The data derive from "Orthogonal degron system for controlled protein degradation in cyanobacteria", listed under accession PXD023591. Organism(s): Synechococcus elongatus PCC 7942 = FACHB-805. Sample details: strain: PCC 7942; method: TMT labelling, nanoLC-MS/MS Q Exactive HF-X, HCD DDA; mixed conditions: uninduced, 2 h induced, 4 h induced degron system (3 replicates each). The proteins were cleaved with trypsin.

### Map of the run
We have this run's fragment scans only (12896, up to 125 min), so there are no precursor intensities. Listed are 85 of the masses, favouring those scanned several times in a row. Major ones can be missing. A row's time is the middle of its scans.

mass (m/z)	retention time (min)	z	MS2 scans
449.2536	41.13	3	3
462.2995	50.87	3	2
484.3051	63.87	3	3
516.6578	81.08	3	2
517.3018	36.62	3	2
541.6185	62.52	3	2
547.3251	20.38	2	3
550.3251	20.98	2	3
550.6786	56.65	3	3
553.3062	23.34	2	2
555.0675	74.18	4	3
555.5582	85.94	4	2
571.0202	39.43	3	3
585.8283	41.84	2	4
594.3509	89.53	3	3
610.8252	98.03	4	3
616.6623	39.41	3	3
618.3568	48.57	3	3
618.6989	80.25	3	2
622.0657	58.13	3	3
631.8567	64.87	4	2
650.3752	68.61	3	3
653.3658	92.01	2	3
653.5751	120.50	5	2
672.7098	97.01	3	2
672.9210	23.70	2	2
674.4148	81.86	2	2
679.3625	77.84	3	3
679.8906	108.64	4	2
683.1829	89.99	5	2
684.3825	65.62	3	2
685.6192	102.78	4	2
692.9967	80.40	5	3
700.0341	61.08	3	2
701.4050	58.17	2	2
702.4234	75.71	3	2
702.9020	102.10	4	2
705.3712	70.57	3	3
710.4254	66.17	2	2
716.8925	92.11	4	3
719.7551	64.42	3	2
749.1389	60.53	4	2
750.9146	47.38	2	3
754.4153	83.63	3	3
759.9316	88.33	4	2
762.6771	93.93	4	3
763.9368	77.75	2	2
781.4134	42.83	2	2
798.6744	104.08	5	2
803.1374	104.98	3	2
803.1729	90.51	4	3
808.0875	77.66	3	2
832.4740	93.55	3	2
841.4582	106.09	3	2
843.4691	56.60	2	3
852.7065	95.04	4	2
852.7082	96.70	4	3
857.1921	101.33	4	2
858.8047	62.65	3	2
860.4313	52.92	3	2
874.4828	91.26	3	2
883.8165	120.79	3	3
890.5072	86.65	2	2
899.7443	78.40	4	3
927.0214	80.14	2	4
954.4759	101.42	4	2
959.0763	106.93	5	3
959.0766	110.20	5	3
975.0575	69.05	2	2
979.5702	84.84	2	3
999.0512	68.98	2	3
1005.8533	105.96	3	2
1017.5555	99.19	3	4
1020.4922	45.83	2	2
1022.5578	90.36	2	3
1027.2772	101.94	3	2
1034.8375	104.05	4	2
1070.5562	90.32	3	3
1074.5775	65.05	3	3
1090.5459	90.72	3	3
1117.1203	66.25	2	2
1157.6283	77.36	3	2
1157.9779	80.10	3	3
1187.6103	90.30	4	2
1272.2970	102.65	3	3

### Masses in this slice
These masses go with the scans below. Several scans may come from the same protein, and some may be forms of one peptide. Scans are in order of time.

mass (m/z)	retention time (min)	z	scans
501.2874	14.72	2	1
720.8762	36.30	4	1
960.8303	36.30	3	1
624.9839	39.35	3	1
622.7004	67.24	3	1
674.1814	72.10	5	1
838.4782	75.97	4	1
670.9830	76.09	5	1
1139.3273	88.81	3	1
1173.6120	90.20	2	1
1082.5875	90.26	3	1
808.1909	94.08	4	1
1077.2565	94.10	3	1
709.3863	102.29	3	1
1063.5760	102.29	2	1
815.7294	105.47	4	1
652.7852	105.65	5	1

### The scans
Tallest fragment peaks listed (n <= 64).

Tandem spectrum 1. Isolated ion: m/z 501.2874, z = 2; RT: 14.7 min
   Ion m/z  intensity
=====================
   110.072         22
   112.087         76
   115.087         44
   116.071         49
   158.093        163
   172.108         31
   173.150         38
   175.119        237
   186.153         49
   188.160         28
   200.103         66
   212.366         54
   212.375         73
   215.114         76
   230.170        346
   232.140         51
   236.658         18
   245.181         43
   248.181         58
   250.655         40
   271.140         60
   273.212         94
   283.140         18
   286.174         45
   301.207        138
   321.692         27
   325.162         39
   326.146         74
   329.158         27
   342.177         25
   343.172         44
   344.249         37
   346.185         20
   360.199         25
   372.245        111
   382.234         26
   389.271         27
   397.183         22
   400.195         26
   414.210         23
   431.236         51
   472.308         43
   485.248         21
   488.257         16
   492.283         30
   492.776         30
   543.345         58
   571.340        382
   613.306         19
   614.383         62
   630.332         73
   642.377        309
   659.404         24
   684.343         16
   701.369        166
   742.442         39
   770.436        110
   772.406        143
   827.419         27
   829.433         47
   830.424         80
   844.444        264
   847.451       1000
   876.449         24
Call: (tmt)-AAQAAQGR
Confidence in the match: 0.99
Protein: Uncharacterized protein SEE0036 (SEE0036, Q8KPQ8)
Fragment annotation:
112.087,imm R-NH3
158.093,y1-NH3+
172.108,internal AQ-CO
175.119,y1+
200.103,internal AQ
215.114,y2-NH3+
230.170,whole tag
232.140,y2+
271.140,internal AQA
273.212,a1+
301.207,b1+
342.177,internal AQAA
343.172,y3-NH3+
344.249,a2+
360.199,y3+
372.245,b2+
414.210,y4-NH3+
431.236,y4+
472.308,a3+
485.248,y5-NH3+
492.283,p-H2O++
492.776,p-NH3++
543.345,a4+
571.340,b4+
613.306,y6-NH3+
614.383,a5+
630.332,y6+
642.377,b5+
684.343,y7-NH3+
701.369,y7+
742.442,a6+
770.436,b6+

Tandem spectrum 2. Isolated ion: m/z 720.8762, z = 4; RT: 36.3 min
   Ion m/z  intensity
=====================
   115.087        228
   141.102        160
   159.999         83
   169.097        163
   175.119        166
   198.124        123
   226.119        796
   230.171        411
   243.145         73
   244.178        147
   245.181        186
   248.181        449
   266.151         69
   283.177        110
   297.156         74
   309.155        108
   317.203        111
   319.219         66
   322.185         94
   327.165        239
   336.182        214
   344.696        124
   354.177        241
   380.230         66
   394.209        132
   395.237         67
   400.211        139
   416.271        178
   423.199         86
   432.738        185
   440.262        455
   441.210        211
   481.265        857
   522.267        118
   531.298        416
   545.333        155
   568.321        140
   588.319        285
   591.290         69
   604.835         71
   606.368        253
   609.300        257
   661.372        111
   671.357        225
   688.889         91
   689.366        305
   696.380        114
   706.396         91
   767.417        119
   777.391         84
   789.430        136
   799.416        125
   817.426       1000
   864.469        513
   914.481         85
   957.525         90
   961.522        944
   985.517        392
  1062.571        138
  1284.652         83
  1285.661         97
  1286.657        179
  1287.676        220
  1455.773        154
Call: (tmt)-SVDGTQPAPQQSPAPQTPPAQQPPAR
Confidence in the match: 0.99
Protein: Uncharacterized protein SEE0036 (SEE0036, Q8KPQ8)
Fragment annotation:
141.102,internal PA-CO
169.097,internal PA
175.119,y1+
198.124,internal QP-CO
226.119,internal QP
230.171,whole tag
266.151,internal PAP
297.156,internal QPA
309.155,internal TQP-H2O
317.203,b1+
327.165,internal TQP
354.177,internal PQQ
394.209,internal QPAP
416.271,b2+
432.738,y8++
440.262,y4+
441.210,internal PQQS
481.265,y9++
522.267,internal PAPQQ
531.298,b3+
568.321,y5+
588.319,b4+
609.300,internal PAPQQS
661.372,a5+
671.357,b5-H2O+
689.366,b5+
696.380,y6+
767.417,y7+
789.430,a6+
799.416,b6-H2O+
817.426,b6+
864.469,y8+
914.481,b7+
957.525,a8+
961.522,y9+
985.517,b8+
1062.571,y10+
1287.676,y12+
1455.773,y14+

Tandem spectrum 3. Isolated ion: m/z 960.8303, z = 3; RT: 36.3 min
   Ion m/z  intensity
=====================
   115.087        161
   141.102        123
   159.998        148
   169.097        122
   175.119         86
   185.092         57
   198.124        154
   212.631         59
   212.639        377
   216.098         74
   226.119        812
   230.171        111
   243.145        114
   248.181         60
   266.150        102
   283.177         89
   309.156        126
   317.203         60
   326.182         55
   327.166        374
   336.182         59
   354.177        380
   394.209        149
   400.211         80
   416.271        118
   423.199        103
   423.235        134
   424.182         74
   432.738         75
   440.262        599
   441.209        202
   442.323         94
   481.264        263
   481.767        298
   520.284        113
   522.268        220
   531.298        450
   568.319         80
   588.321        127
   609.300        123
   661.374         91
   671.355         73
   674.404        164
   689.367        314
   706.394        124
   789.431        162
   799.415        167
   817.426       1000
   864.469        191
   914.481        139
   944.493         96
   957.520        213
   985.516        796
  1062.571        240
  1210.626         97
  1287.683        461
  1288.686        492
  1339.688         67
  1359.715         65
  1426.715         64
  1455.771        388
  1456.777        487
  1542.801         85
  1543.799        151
Same neutral mass as scan 2, in a different charge state and at about the same time. Shared peaks include scan 2's y4+, y5+, y8+, y8++, y9++, y10+, y12+ and y14+.
Call: (tmt)-SVDGTQPAPQQSPAPQTPPAQQPPAR
Confidence in the match: 0.99
Protein: Uncharacterized protein SEE0036 (SEE0036, Q8KPQ8)
Fragment annotation:
141.102,internal PA-CO
169.097,internal PA
175.119,y1+
185.092,internal SP
198.124,internal QP-CO
216.098,internal QS
226.119,internal QP
230.171,whole tag
266.150,internal PAP
309.156,internal TQP-H2O
317.203,b1+
326.182,y3-NH3+
327.166,internal TQP
354.177,internal PQQ
394.209,internal QPAP
416.271,b2+
423.235,y4-NH3+
432.738,y8++
440.262,y4+
441.209,internal PQQS
481.264,y9++
481.767,y9++ 13C
522.268,internal PAPQQ
531.298,b3+
568.319,y5+
588.321,b4+
609.300,internal PAPQQS
661.374,a5+
671.355,b5-H2O+
689.367,b5+
789.431,a6+
799.415,b6-H2O+
817.426,b6+
864.469,y8+
914.481,b7+
944.493,y9-NH3+
957.520,a8+
985.516,b8+
1062.571,y10+
1210.626,b10+
1287.683,y12+
1288.686,y12+ 13C
1455.771,y14+
1456.777,y14+ 13C
1542.801,y15+
1543.799,y15+ 13C

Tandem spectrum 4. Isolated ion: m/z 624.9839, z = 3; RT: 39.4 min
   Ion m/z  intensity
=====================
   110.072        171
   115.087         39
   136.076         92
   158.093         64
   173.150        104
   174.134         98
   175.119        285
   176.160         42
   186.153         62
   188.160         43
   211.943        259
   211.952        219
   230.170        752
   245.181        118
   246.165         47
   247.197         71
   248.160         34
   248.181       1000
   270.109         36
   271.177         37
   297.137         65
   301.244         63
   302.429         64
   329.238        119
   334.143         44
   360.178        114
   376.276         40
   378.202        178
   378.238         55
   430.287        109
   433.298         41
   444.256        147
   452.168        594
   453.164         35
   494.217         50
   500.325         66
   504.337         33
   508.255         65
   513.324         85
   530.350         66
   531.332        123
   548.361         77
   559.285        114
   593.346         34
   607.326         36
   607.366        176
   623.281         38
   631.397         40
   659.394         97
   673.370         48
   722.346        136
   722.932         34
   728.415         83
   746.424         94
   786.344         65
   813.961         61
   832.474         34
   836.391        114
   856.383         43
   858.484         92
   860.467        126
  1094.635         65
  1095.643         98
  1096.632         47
Call: (tmt)-VTTQSNLNYDSVM(ox)R
Confidence in the match: 0.99
Protein: Uncharacterized protein SEE0036 (SEE0036, Q8KPQ8)
Fragment annotation:
136.076,imm Y
158.093,y1-NH3+
175.119,y1+
230.170,whole tag
301.244,a1+
329.238,b1+
334.143,internal SVM(ox)
430.287,b2+
444.256,y4-CH4SO+
508.255,y4+
513.324,b3-H2O+
531.332,b3+
559.285,y5-CH4SO+
623.281,y5+
631.397,a4+
659.394,b4+
722.346,y6-CH4SO+
728.415,b5-H2O+
746.424,b5+
786.344,y6+
832.474,a6+
836.391,y7-CH4SO+
860.467,b6+

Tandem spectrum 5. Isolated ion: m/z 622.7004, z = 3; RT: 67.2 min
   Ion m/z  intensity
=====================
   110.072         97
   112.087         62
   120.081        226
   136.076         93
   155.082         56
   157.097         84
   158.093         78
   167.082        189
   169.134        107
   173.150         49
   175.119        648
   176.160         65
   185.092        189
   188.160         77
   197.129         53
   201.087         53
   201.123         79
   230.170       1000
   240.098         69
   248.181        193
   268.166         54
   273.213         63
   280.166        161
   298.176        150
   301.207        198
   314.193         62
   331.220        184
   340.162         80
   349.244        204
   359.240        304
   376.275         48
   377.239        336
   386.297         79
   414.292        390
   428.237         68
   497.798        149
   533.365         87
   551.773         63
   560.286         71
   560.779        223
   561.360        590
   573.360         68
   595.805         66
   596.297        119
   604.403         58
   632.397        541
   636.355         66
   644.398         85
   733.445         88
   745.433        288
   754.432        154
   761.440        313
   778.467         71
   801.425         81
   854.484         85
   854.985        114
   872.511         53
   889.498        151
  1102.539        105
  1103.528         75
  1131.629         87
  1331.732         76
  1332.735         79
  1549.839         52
Call: (tmt)-FPVALDK(tmt)YDLAR
Confidence in the match: 0.99
Protein: Uncharacterized protein SEE0036 (SEE0036, Q8KPQ8)
Fragment annotation:
112.087,imm R-NH3
120.081,imm F
136.076,imm Y
158.093,y1-NH3+
175.119,y1+
230.170,whole tag
268.166,internal PVA
349.244,a1+
359.240,y3+
377.239,b1+
497.798,y6++
573.360,b3+
636.355,internal DK(tmt)Y
644.398,b4+
745.433,y11++
754.432,b9++
872.511,b6+

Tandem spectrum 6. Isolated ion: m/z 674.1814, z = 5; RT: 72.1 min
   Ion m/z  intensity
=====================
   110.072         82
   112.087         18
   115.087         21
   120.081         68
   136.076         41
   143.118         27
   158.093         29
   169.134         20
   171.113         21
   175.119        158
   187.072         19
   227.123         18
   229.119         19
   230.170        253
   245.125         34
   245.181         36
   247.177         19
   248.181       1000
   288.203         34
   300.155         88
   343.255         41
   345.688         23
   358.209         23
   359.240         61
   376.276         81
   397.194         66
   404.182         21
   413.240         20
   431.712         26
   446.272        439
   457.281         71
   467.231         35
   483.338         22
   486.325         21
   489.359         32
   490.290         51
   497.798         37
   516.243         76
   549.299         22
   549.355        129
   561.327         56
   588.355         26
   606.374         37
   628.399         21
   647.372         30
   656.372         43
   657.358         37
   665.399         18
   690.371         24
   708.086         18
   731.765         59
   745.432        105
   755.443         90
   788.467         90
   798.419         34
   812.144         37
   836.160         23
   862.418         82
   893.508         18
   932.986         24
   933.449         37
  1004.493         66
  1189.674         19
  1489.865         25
Against scan 5, the neutral mass is about 1500.79 Da heavier. Shared peaks include scan 5's y1+, y3+, y6++ and y11++.
Call: (tmt)-IM(ox)AEGDAAVAAQK(tmt)FPVALDK(tmt)YDLAR
Confidence in the match: 0.99
Protein: Uncharacterized protein SEE0036 (SEE0036, Q8KPQ8)
Fragment annotation:
112.087,imm R-NH3
120.081,imm F
136.076,imm Y
158.093,y1-NH3+
175.119,y1+
230.170,whole tag
300.155,internal ALD
343.255,b1+
359.240,y3+
490.290,b2+
497.798,y6++
561.327,b3+
628.399,internal AAQK(tmt)
647.372,y9++
665.399,y13+++
690.371,b4+
708.086,y14+++
731.765,y15+++
745.432,y11++
755.443,y16+++
788.467,y17+++
798.419,b6-CH4SO+
812.144,y18+++
862.418,b6+
933.449,b7+
1004.493,b8+
1489.865,y11+

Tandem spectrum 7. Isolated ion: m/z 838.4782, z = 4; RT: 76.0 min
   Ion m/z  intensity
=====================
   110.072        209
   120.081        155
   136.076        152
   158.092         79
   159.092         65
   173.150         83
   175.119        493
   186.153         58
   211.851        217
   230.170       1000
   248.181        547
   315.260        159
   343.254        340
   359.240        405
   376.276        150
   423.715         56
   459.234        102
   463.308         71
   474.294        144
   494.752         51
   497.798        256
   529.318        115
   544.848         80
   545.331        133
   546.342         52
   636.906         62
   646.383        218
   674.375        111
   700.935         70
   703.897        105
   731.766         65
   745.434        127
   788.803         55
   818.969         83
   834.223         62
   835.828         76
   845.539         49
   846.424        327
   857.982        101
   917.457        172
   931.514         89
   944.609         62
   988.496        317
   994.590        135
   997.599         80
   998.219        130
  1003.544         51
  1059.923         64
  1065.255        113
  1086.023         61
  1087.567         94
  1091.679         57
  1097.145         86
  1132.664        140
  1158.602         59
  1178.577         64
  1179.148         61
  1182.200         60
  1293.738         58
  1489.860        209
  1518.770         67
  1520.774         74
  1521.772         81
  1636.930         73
Compared with scan 6, the neutral mass is about 15.99 Da lighter. Recurring here: scan 6's b1+, y1+, y3+, y6++, y11+, y11++ and y15+++. Shifted by that mass: scan 6's b2+ to 474.294, b3+ to 545.331, b4+ to 674.375, b6+ to 846.424, b7+ to 917.457.
Call: (tmt)-IMAEGDAAVAAQK(tmt)FPVALDK(tmt)YDLAR
Confidence in the match: 0.99
Protein: Uncharacterized protein SEE0036 (SEE0036, Q8KPQ8)
Fragment annotation:
120.081,imm F
136.076,imm Y
158.092,y1-NH3+
175.119,y1+
230.170,whole tag
315.260,a1+
343.254,b1+
359.240,y3+
474.294,b2+
497.798,y6++
545.331,b3+
646.383,a4+
674.375,b4+
731.766,y15+++
745.434,y11++
818.969,y12++
834.223,p-NH3++++
835.828,y19+++
846.424,b6+
857.982,b13++
917.457,b7+
931.514,b14++
988.496,b8+
994.590,y6+
997.599,y13++
998.219,b22+++
1003.544,y24+++
1087.567,b9+
1097.145,y15++
1132.664,y16++
1158.602,b10+
1179.148,b19++
1182.200,y17++
1293.738,y9+
1489.860,y11+
1636.930,y12+

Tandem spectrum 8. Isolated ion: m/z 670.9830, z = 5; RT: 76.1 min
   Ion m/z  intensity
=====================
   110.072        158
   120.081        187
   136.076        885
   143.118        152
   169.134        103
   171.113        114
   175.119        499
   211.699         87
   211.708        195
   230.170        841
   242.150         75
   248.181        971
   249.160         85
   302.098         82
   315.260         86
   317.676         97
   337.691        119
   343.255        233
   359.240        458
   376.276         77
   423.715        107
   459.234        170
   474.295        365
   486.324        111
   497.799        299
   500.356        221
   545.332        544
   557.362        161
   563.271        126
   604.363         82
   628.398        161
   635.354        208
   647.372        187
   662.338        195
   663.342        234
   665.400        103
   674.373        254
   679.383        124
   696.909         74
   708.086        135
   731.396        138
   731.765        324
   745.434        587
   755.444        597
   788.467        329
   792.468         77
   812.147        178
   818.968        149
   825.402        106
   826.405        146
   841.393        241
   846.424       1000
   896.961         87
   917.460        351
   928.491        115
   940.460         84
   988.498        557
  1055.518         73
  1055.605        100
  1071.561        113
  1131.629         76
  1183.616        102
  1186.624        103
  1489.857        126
Same neutral mass as scan 7, in a different charge state and at about the same time. Shared peaks include that scan's b8+, y1+, y3+, y6++, y11+, y11++, y12++ and y15+++.
Call: (tmt)-IMAEGDAAVAAQK(tmt)FPVALDK(tmt)YDLAR
Confidence in the match: 0.99
Protein: Uncharacterized protein SEE0036 (SEE0036, Q8KPQ8)
Fragment annotation:
120.081,imm F
136.076,imm Y
143.118,internal AV-CO
171.113,internal AV
175.119,y1+
230.170,whole tag
242.150,internal AAV
302.098,internal EGD
315.260,a1+
343.255,b1+
359.240,y3+
474.295,b2+
486.324,internal QK(tmt)
497.799,y6++
545.332,b3+
557.362,internal AQK(tmt)
628.398,internal AAQK(tmt)
647.372,y9++
665.400,y13+++
674.373,b4+
696.909,y10++
708.086,y14+++
731.396,b5+
731.765,y15+++
745.434,y11++
755.444,y16+++
788.467,y17+++
812.147,y18+++
818.968,y12++
846.424,b6+
917.460,b7+
988.498,b8+
1489.857,y11+

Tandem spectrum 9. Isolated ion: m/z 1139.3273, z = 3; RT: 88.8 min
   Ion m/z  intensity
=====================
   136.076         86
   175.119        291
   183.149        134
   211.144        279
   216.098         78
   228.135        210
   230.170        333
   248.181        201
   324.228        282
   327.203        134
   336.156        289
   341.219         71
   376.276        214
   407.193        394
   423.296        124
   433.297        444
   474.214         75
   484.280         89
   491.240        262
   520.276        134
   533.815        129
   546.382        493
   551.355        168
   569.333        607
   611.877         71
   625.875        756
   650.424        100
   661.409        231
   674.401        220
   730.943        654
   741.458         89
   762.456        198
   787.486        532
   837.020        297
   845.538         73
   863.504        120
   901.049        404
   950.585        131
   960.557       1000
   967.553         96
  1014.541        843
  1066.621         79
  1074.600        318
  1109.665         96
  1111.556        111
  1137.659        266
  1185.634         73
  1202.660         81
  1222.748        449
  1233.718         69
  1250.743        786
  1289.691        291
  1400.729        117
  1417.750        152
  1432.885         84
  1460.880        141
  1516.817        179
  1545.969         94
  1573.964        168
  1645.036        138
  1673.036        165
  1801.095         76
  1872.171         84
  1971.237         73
Call: (tmt)-RLNQPEVAIPLLVQVVQSQNPTTDLGK(tmt)
Confidence in the match: 0.99
Protein: Uncharacterized protein SEE0036 (SEE0036, Q8KPQ8)
Fragment annotation:
183.149,internal IP-CO
211.144,internal IP
216.098,internal QS
228.135,internal LN
230.170,whole tag
324.228,internal IPL
327.203,internal VQV
341.219,internal LVQ
376.276,y1+
423.296,internal PLLV
433.297,y2+
484.280,b6++
533.815,b7++
546.382,y3+
551.355,internal PLLVQ
569.333,b8++
625.875,b9++
650.424,internal PLLVQV
661.409,y4+
674.401,b10++
730.943,b11++
741.458,b4+
762.456,y5+
787.486,b12++
837.020,b13++
863.504,y6+
901.049,b14++
950.585,b15++
960.557,y7+
967.553,b6+
1066.621,b7+
1074.600,y8+
1109.665,a8+
1137.659,b8+
1185.634,y9-NH3+
1202.660,y9+
1222.748,a9+
1233.718,b9-NH3+
1250.743,b9+
1289.691,y10+
1400.729,y11-NH3+
1417.750,y11+
1432.885,a11+
1460.880,b11+
1516.817,y12+
1545.969,a12+
1573.964,b12+
1645.036,a13+
1673.036,b13+
1801.095,b14+

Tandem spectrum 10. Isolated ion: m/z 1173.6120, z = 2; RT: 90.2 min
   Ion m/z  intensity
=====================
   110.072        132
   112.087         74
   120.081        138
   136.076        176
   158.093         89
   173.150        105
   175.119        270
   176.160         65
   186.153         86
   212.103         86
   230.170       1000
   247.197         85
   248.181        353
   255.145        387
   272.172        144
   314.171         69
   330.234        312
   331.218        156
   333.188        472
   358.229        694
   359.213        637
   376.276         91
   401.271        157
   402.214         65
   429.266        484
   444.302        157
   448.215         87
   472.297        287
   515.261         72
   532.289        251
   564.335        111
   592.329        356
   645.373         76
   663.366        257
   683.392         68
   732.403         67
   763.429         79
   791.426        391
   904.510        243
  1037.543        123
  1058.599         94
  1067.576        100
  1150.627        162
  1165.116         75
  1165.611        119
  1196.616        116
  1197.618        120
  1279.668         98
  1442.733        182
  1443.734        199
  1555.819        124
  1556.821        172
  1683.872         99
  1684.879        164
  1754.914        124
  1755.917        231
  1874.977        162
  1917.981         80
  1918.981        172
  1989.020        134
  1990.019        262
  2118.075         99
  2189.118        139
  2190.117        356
Call: (tmt)-QAYAQLYELGFTSLPYPR
Confidence in the match: 0.90
Protein: Uncharacterized protein SEE0036 (SEE0036, Q8KPQ8)
Fragment annotation:
112.087,imm R-NH3
120.081,imm F
136.076,imm Y
158.093,y1-NH3+
175.119,y1+
230.170,whole tag
255.145,y2-NH3+
272.172,y2+
330.234,a1+
358.229,b1+
401.271,a2+
429.266,b2+
515.261,y4-NH3+
532.289,y4+
564.335,a3+
592.329,b3+
645.373,y5+
663.366,b4+
732.403,y6+
763.429,a5+
791.426,b5+
904.510,b6+
1037.543,y9+
1067.576,b7+
1150.627,y10+
1165.116,p-NH3++
1165.611,p-NH3++ 13C
1196.616,b8+
1197.618,b8+ 13C
1279.668,y11+
1442.733,y12+
1443.734,y12+ 13C
1555.819,y13+
1556.821,y13+ 13C
1683.872,y14+
1684.879,y14+ 13C
1754.914,y15+
1755.917,y15+ 13C
1917.981,y16+
1918.981,y16+ 13C
1989.020,y17+
1990.019,y17+ 13C

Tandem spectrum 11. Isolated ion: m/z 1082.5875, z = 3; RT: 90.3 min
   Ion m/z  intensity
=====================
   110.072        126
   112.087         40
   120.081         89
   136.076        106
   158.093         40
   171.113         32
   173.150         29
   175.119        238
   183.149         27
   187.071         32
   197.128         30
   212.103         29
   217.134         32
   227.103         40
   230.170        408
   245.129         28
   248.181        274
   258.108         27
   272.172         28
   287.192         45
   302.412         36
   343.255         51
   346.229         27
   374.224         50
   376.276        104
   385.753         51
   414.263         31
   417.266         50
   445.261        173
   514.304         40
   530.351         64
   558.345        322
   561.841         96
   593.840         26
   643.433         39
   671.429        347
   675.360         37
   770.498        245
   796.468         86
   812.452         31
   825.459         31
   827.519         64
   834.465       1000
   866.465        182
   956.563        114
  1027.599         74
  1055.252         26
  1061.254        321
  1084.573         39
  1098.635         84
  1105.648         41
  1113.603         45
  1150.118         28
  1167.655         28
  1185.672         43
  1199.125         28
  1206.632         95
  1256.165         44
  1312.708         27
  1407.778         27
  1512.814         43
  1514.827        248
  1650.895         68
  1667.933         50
Call: (tmt)-GSALLVGEAASLTDPFTAEGIRPALLSGM(ox)R
Confidence in the match: 0.90
Protein: Geranylgeranyl reductase (Synpcc7942_0508, Q31QX9)
Fragment annotation:
112.087,imm R-NH3
120.081,imm F
158.093,y1-NH3+
175.119,y1+
230.170,whole tag
258.108,internal GEA
287.192,b1+
346.229,a2+
374.224,b2+
417.266,a3+
445.261,b3+
530.351,a4+
558.345,b4+
561.841,y11-CH4SO++
593.840,y11++
643.433,a5+
671.429,b5+
770.498,b6+
796.468,y8-CH4SO+
827.519,b7+
834.465,y16-CH4SO++
866.465,y16++
956.563,b8+
1027.599,b9+
1061.254,p-CH4SO+++
1098.635,b10+
1167.655,b11-H2O+
1185.672,b11+
1514.827,b14+
1667.933,y16-CH4SO+

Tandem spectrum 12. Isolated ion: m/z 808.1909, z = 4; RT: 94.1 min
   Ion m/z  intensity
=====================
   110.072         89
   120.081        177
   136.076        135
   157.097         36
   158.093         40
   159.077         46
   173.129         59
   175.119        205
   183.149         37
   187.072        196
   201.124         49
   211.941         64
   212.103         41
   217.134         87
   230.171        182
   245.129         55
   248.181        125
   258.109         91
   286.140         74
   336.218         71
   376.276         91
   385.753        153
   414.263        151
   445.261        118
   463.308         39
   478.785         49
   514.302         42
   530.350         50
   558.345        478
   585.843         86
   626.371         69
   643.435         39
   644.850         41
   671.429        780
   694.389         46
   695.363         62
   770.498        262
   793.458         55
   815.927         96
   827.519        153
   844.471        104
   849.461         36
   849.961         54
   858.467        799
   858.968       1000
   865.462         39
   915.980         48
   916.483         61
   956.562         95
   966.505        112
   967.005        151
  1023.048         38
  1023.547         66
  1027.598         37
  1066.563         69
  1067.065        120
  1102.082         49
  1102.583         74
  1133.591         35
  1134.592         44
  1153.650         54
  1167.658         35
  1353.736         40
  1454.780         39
Compared with scan 11, this peptide measures about 16.01 Da lighter. Recurring here: scan 11's b3+, b4+, b5+, b6+, b7+, b8+, b9+ and y1+. Moved by the same mass, divided by the ion's charge: that scan's y11++ to 585.843, y16++ to 858.467.
Call: (tmt)-GSALLVGEAASLTDPFTAEGIRPALLSGMR
Confidence in the match: 0.99
Protein: Geranylgeranyl reductase (Synpcc7942_0508, Q31QX9)
Fragment annotation:
120.081,imm F
157.097,internal VG
158.093,y1-NH3+
159.077,internal SA
173.129,internal SL-CO
175.119,y1+
187.072,internal GE
201.124,internal SL
217.134,internal PF-CO
230.171,whole tag
245.129,internal PF
258.109,internal GEA
286.140,internal VGE
445.261,b3+
530.350,a4+
558.345,b4+
585.843,y11++
643.435,a5+
671.429,b5+
770.498,b6+
827.519,b7+
844.471,y8+
849.461,y16-H2O++
849.961,y16-NH3++
858.467,y16++
858.968,y16++ 13C
915.980,y17++
916.483,y17++ 13C
956.562,b8+
966.505,y18++
967.005,y18++ 13C
1023.048,y19++
1023.547,y19++ 13C
1027.598,b9+
1066.563,y20++
1067.065,y20++ 13C
1102.082,y21++
1102.583,y21++ 13C
1153.650,y11-NH3+
1167.658,b11-H2O+
1353.736,y13-NH3+
1454.780,y14-NH3+

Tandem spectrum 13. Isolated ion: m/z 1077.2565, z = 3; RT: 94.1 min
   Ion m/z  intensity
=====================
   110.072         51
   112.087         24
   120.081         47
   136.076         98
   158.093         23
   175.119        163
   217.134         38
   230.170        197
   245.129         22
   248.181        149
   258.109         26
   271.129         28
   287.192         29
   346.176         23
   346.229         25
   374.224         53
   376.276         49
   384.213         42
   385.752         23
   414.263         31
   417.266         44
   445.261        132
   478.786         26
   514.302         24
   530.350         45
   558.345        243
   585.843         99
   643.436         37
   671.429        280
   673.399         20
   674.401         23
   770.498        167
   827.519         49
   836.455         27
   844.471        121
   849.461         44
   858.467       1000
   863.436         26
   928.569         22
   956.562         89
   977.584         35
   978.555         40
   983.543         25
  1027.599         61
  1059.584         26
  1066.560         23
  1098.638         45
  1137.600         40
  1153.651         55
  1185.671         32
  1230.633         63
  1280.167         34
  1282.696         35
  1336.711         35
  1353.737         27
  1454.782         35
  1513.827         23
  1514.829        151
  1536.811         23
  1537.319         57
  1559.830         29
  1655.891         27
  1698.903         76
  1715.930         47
Same neutral mass as scan 12, in a different charge state and at about the same time. The peaks in common include that scan's b7+, b8+, b9+, y1+, y8+, y11++, y16++ and y20++.
Call: (tmt)-GSALLVGEAASLTDPFTAEGIRPALLSGMR
Confidence in the match: 0.99
Protein: Geranylgeranyl reductase (Synpcc7942_0508, Q31QX9)
Fragment annotation:
112.087,imm R-NH3
120.081,imm F
158.093,y1-NH3+
175.119,y1+
217.134,internal PF-CO
230.170,whole tag
245.129,internal PF
258.109,internal GEA
287.192,b1+
346.176,internal PFT
346.229,a2+
374.224,b2+
417.266,a3+
445.261,b3+
530.350,a4+
558.345,b4+
585.843,y11++
643.436,a5+
671.429,b5+
770.498,b6+
827.519,b7+
844.471,y8+
849.461,y16-H2O++
858.467,y16++
928.569,a8+
956.562,b8+
983.543,y9-NH3+
1027.599,b9+
1066.560,y20++
1098.638,b10+
1137.600,y22++
1153.651,y11-NH3+
1185.671,b11+
1230.633,y24++
1280.167,y25++
1282.696,y12-NH3+
1336.711,y26++
1353.737,y13-NH3+
1454.782,y14-NH3+
1514.829,b14+
1698.903,y16-NH3+
1715.930,y16+

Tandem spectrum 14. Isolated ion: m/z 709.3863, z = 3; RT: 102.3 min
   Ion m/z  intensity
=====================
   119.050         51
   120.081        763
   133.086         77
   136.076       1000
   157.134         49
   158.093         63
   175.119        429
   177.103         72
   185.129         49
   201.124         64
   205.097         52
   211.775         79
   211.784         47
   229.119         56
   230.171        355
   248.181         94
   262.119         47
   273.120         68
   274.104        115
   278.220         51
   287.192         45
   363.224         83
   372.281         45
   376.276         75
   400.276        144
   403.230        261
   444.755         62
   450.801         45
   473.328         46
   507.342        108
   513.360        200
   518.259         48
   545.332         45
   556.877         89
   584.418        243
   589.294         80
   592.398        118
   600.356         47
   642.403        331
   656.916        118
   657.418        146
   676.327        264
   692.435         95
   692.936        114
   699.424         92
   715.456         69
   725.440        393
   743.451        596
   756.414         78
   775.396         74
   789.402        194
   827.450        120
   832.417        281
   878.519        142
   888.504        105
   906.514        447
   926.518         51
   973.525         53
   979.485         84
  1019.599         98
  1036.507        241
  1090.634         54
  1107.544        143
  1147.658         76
Call: (tmt)-GLLETYLAGFGVSADLDR
Confidence in the match: 0.99
Protein: Geranylgeranyl reductase (Synpcc7942_0508, Q31QX9)
Fragment annotation:
120.081,imm F
136.076,imm Y
157.134,internal LA-CO
158.093,y1-NH3+
175.119,y1+
177.103,internal GF-CO
185.129,internal LA
201.124,internal DL-CO
205.097,internal GF
229.119,internal DL
230.171,whole tag
262.119,internal GFG
273.120,y2-NH3+
274.104,internal SAD
287.192,b1+
372.281,a2+
400.276,b2+
403.230,y3+
513.360,b3+
518.259,y4+
589.294,y5+
642.403,b4+
676.327,y6+
715.456,a5+
725.440,b5-H2O+
743.451,b5+
775.396,y7+
832.417,y8+
878.519,a6+
888.504,b6-H2O+
906.514,b6+
979.485,y9+
1019.599,b7+
1036.507,y10+
1090.634,b8+
1107.544,y11+
1147.658,b9+

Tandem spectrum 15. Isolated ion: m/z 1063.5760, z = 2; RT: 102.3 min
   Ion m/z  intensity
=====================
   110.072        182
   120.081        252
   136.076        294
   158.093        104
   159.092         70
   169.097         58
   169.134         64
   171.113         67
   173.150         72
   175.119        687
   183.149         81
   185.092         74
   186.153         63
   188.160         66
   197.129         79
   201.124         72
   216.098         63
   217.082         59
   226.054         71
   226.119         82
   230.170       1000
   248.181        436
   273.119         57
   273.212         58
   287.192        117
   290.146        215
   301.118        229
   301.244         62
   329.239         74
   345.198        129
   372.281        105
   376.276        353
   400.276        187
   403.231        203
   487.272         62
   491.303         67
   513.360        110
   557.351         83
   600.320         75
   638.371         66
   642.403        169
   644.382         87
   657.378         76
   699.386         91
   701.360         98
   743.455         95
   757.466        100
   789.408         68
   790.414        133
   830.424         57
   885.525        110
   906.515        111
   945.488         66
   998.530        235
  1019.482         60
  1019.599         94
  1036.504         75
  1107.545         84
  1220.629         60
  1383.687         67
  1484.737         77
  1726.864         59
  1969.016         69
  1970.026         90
Same neutral mass as scan 14, at another charge and at about the same time. Shared peaks include that scan's b4+, b5+, b6+, b7+, y1+, y3+, y10+ and y11+.
Call: (tmt)-GLLETYLAGFGVSADLDR
Confidence in the match: 0.99
Protein: Geranylgeranyl reductase (Synpcc7942_0508, Q31QX9)
Fragment annotation:
120.081,imm F
136.076,imm Y
158.093,y1-NH3+
175.119,y1+
230.170,whole tag
273.119,y2-NH3+
287.192,b1+
290.146,y2+
372.281,a2+
400.276,b2+
403.231,y3+
513.360,b3+
642.403,b4+
743.455,b5+
906.515,b6+
1019.482,y10-NH3+
1019.599,b7+
1036.504,y10+
1107.545,y11+
1220.629,y12+
1383.687,y13+
1484.737,y14+
1726.864,y16+

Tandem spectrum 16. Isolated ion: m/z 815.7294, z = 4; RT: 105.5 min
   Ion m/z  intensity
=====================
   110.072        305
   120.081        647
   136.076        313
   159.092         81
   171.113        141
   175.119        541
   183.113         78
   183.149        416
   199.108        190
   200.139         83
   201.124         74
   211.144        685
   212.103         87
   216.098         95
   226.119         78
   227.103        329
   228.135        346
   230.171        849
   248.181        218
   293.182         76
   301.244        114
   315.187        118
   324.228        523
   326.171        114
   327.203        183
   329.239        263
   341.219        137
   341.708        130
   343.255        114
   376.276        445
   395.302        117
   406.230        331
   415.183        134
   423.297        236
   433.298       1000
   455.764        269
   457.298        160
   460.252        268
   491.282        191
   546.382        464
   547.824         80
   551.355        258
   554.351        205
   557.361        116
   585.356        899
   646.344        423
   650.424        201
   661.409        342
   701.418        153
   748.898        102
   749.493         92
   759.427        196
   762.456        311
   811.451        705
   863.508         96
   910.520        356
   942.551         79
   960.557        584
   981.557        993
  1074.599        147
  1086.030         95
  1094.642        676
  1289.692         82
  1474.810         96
Compared with scan 9, the neutral mass is about 156.07 Da lighter. Shared peaks include scan 9's y2+, y3+, y4+, y5+, y6+, y7+, y8+ and y10+.
Call: (tmt)-LNQPEVAIPLLVQVVQSQNPTTDLGK(tmt)
Confidence in the match: 0.90
Protein: Uncharacterized protein SEE0036 (SEE0036, Q8KPQ8)
Fragment annotation:
171.113,internal VA
183.149,internal IP-CO
199.108,internal PT
200.139,internal VQ-CO
211.144,internal IP
212.103,internal NP
216.098,internal QS
226.119,internal QP
227.103,internal PE
228.135,internal VQ
230.171,whole tag
324.228,internal IPL
326.171,internal PEV
327.203,internal VQV
341.219,internal LVQ
343.255,b1+
376.276,y1+
415.183,internal PTTD
423.297,internal PLLV
433.298,y2+
457.298,b2+
546.382,y3+
551.355,internal PLLVQ
557.361,a3+
585.356,b3+
650.424,internal PLLVQV
661.409,y4+
762.456,y5+
811.451,b5+
863.508,y6+
910.520,b6+
942.551,y7-H2O+
960.557,y7+
981.557,b7+
1074.599,y8+
1094.642,b8+
1289.692,y10+

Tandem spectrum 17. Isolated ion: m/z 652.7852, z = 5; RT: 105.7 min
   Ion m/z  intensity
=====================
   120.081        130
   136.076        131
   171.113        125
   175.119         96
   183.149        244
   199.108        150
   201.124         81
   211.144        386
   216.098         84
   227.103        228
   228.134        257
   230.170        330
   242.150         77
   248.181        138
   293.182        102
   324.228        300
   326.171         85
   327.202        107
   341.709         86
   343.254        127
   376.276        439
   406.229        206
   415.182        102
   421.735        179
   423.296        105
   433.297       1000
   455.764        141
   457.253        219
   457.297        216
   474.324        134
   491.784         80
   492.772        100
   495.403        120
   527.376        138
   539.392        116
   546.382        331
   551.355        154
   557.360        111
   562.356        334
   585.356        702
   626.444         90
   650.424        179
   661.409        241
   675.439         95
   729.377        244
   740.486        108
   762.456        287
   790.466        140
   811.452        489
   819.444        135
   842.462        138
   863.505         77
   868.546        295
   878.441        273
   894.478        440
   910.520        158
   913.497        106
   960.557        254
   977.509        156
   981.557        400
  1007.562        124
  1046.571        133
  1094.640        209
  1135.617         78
Same neutral mass as scan 16, at another charge and at about the same time. Shared peaks include that scan's b8+, y1+, y2+, y3+, y4+, y5+, y6+ and y7+.
Call: (tmt)-LNQPEVAIPLLVQVVQSQNPTTDLGK(tmt)
Confidence in the match: 0.90
Protein: Uncharacterized protein SEE0036 (SEE0036, Q8KPQ8)
Fragment annotation:
230.170,whole tag
324.228,internal IPL
326.171,internal PEV
327.202,internal VQV
343.254,b1+
376.276,y1+
415.182,internal PTTD
423.296,internal PLLV
433.297,y2+
457.297,b2+
546.382,y3+
551.355,internal PLLVQ
557.360,a3+
585.356,b3+
650.424,internal PLLVQV
661.409,y4+
762.456,y5+
811.452,b5+
863.505,y6+
910.520,b6+
913.497,y15-NH3++
960.557,y7+
981.557,b7+
1094.640,b8+

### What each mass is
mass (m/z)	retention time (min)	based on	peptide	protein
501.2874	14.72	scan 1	(tmt)-AAQAAQGR	Uncharacterized protein SEE0036 (Q8KPQ8)
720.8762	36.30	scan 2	(tmt)-SVDGTQPAPQQSPAPQTPPAQQPPAR	Uncharacterized protein SEE0036 (Q8KPQ8)
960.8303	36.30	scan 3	(tmt)-SVDGTQPAPQQSPAPQTPPAQQPPAR	Uncharacterized protein SEE0036 (Q8KPQ8)
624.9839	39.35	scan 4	(tmt)-VTTQSNLNYDSVM(ox)R	Uncharacterized protein SEE0036 (Q8KPQ8)
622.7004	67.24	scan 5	(tmt)-FPVALDK(tmt)YDLAR	Uncharacterized protein SEE0036 (Q8KPQ8)
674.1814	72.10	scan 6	(tmt)-IM(ox)AEGDAAVAAQK(tmt)FPVALDK(tmt)YDLAR	Uncharacterized protein SEE0036 (Q8KPQ8)
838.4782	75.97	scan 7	(tmt)-IMAEGDAAVAAQK(tmt)FPVALDK(tmt)YDLAR	Uncharacterized protein SEE0036 (Q8KPQ8)
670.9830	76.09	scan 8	(tmt)-IMAEGDAAVAAQK(tmt)FPVALDK(tmt)YDLAR	Uncharacterized protein SEE0036 (Q8KPQ8)
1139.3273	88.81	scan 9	(tmt)-RLNQPEVAIPLLVQVVQSQNPTTDLGK(tmt)	Uncharacterized protein SEE0036 (Q8KPQ8)
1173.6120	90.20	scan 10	(tmt)-QAYAQLYELGFTSLPYPR	Uncharacterized protein SEE0036 (Q8KPQ8)
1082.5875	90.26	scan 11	(tmt)-GSALLVGEAASLTDPFTAEGIRPALLSGM(ox)R	Geranylgeranyl reductase (Q31QX9)
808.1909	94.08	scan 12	(tmt)-GSALLVGEAASLTDPFTAEGIRPALLSGMR	Geranylgeranyl reductase (Q31QX9)
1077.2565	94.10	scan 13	(tmt)-GSALLVGEAASLTDPFTAEGIRPALLSGMR	Geranylgeranyl reductase (Q31QX9)
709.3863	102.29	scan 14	(tmt)-GLLETYLAGFGVSADLDR	Geranylgeranyl reductase (Q31QX9)
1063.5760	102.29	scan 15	(tmt)-GLLETYLAGFGVSADLDR	Geranylgeranyl reductase (Q31QX9)
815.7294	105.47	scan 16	(tmt)-LNQPEVAIPLLVQVVQSQNPTTDLGK(tmt)	Uncharacterized protein SEE0036 (Q8KPQ8)
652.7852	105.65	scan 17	(tmt)-LNQPEVAIPLLVQVVQSQNPTTDLGK(tmt)	Uncharacterized protein SEE0036 (Q8KPQ8)

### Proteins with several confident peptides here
- Scans 1, 2, 3, 4, 5, 6, 7, 8, 9, 10, 16 and 17: 8 peptides of Uncharacterized protein SEE0036 (SEE0036, Q8KPQ8). These scans cover residues 87-125, 157-164 and 177-247 of its 247 residues.
- Scans 11, 12, 13, 14 and 15: 2 peptides of Geranylgeranyl reductase (Synpcc7942_0508, Q31QX9). These scans cover residues 220-237 and 255-284 of its 376 residues.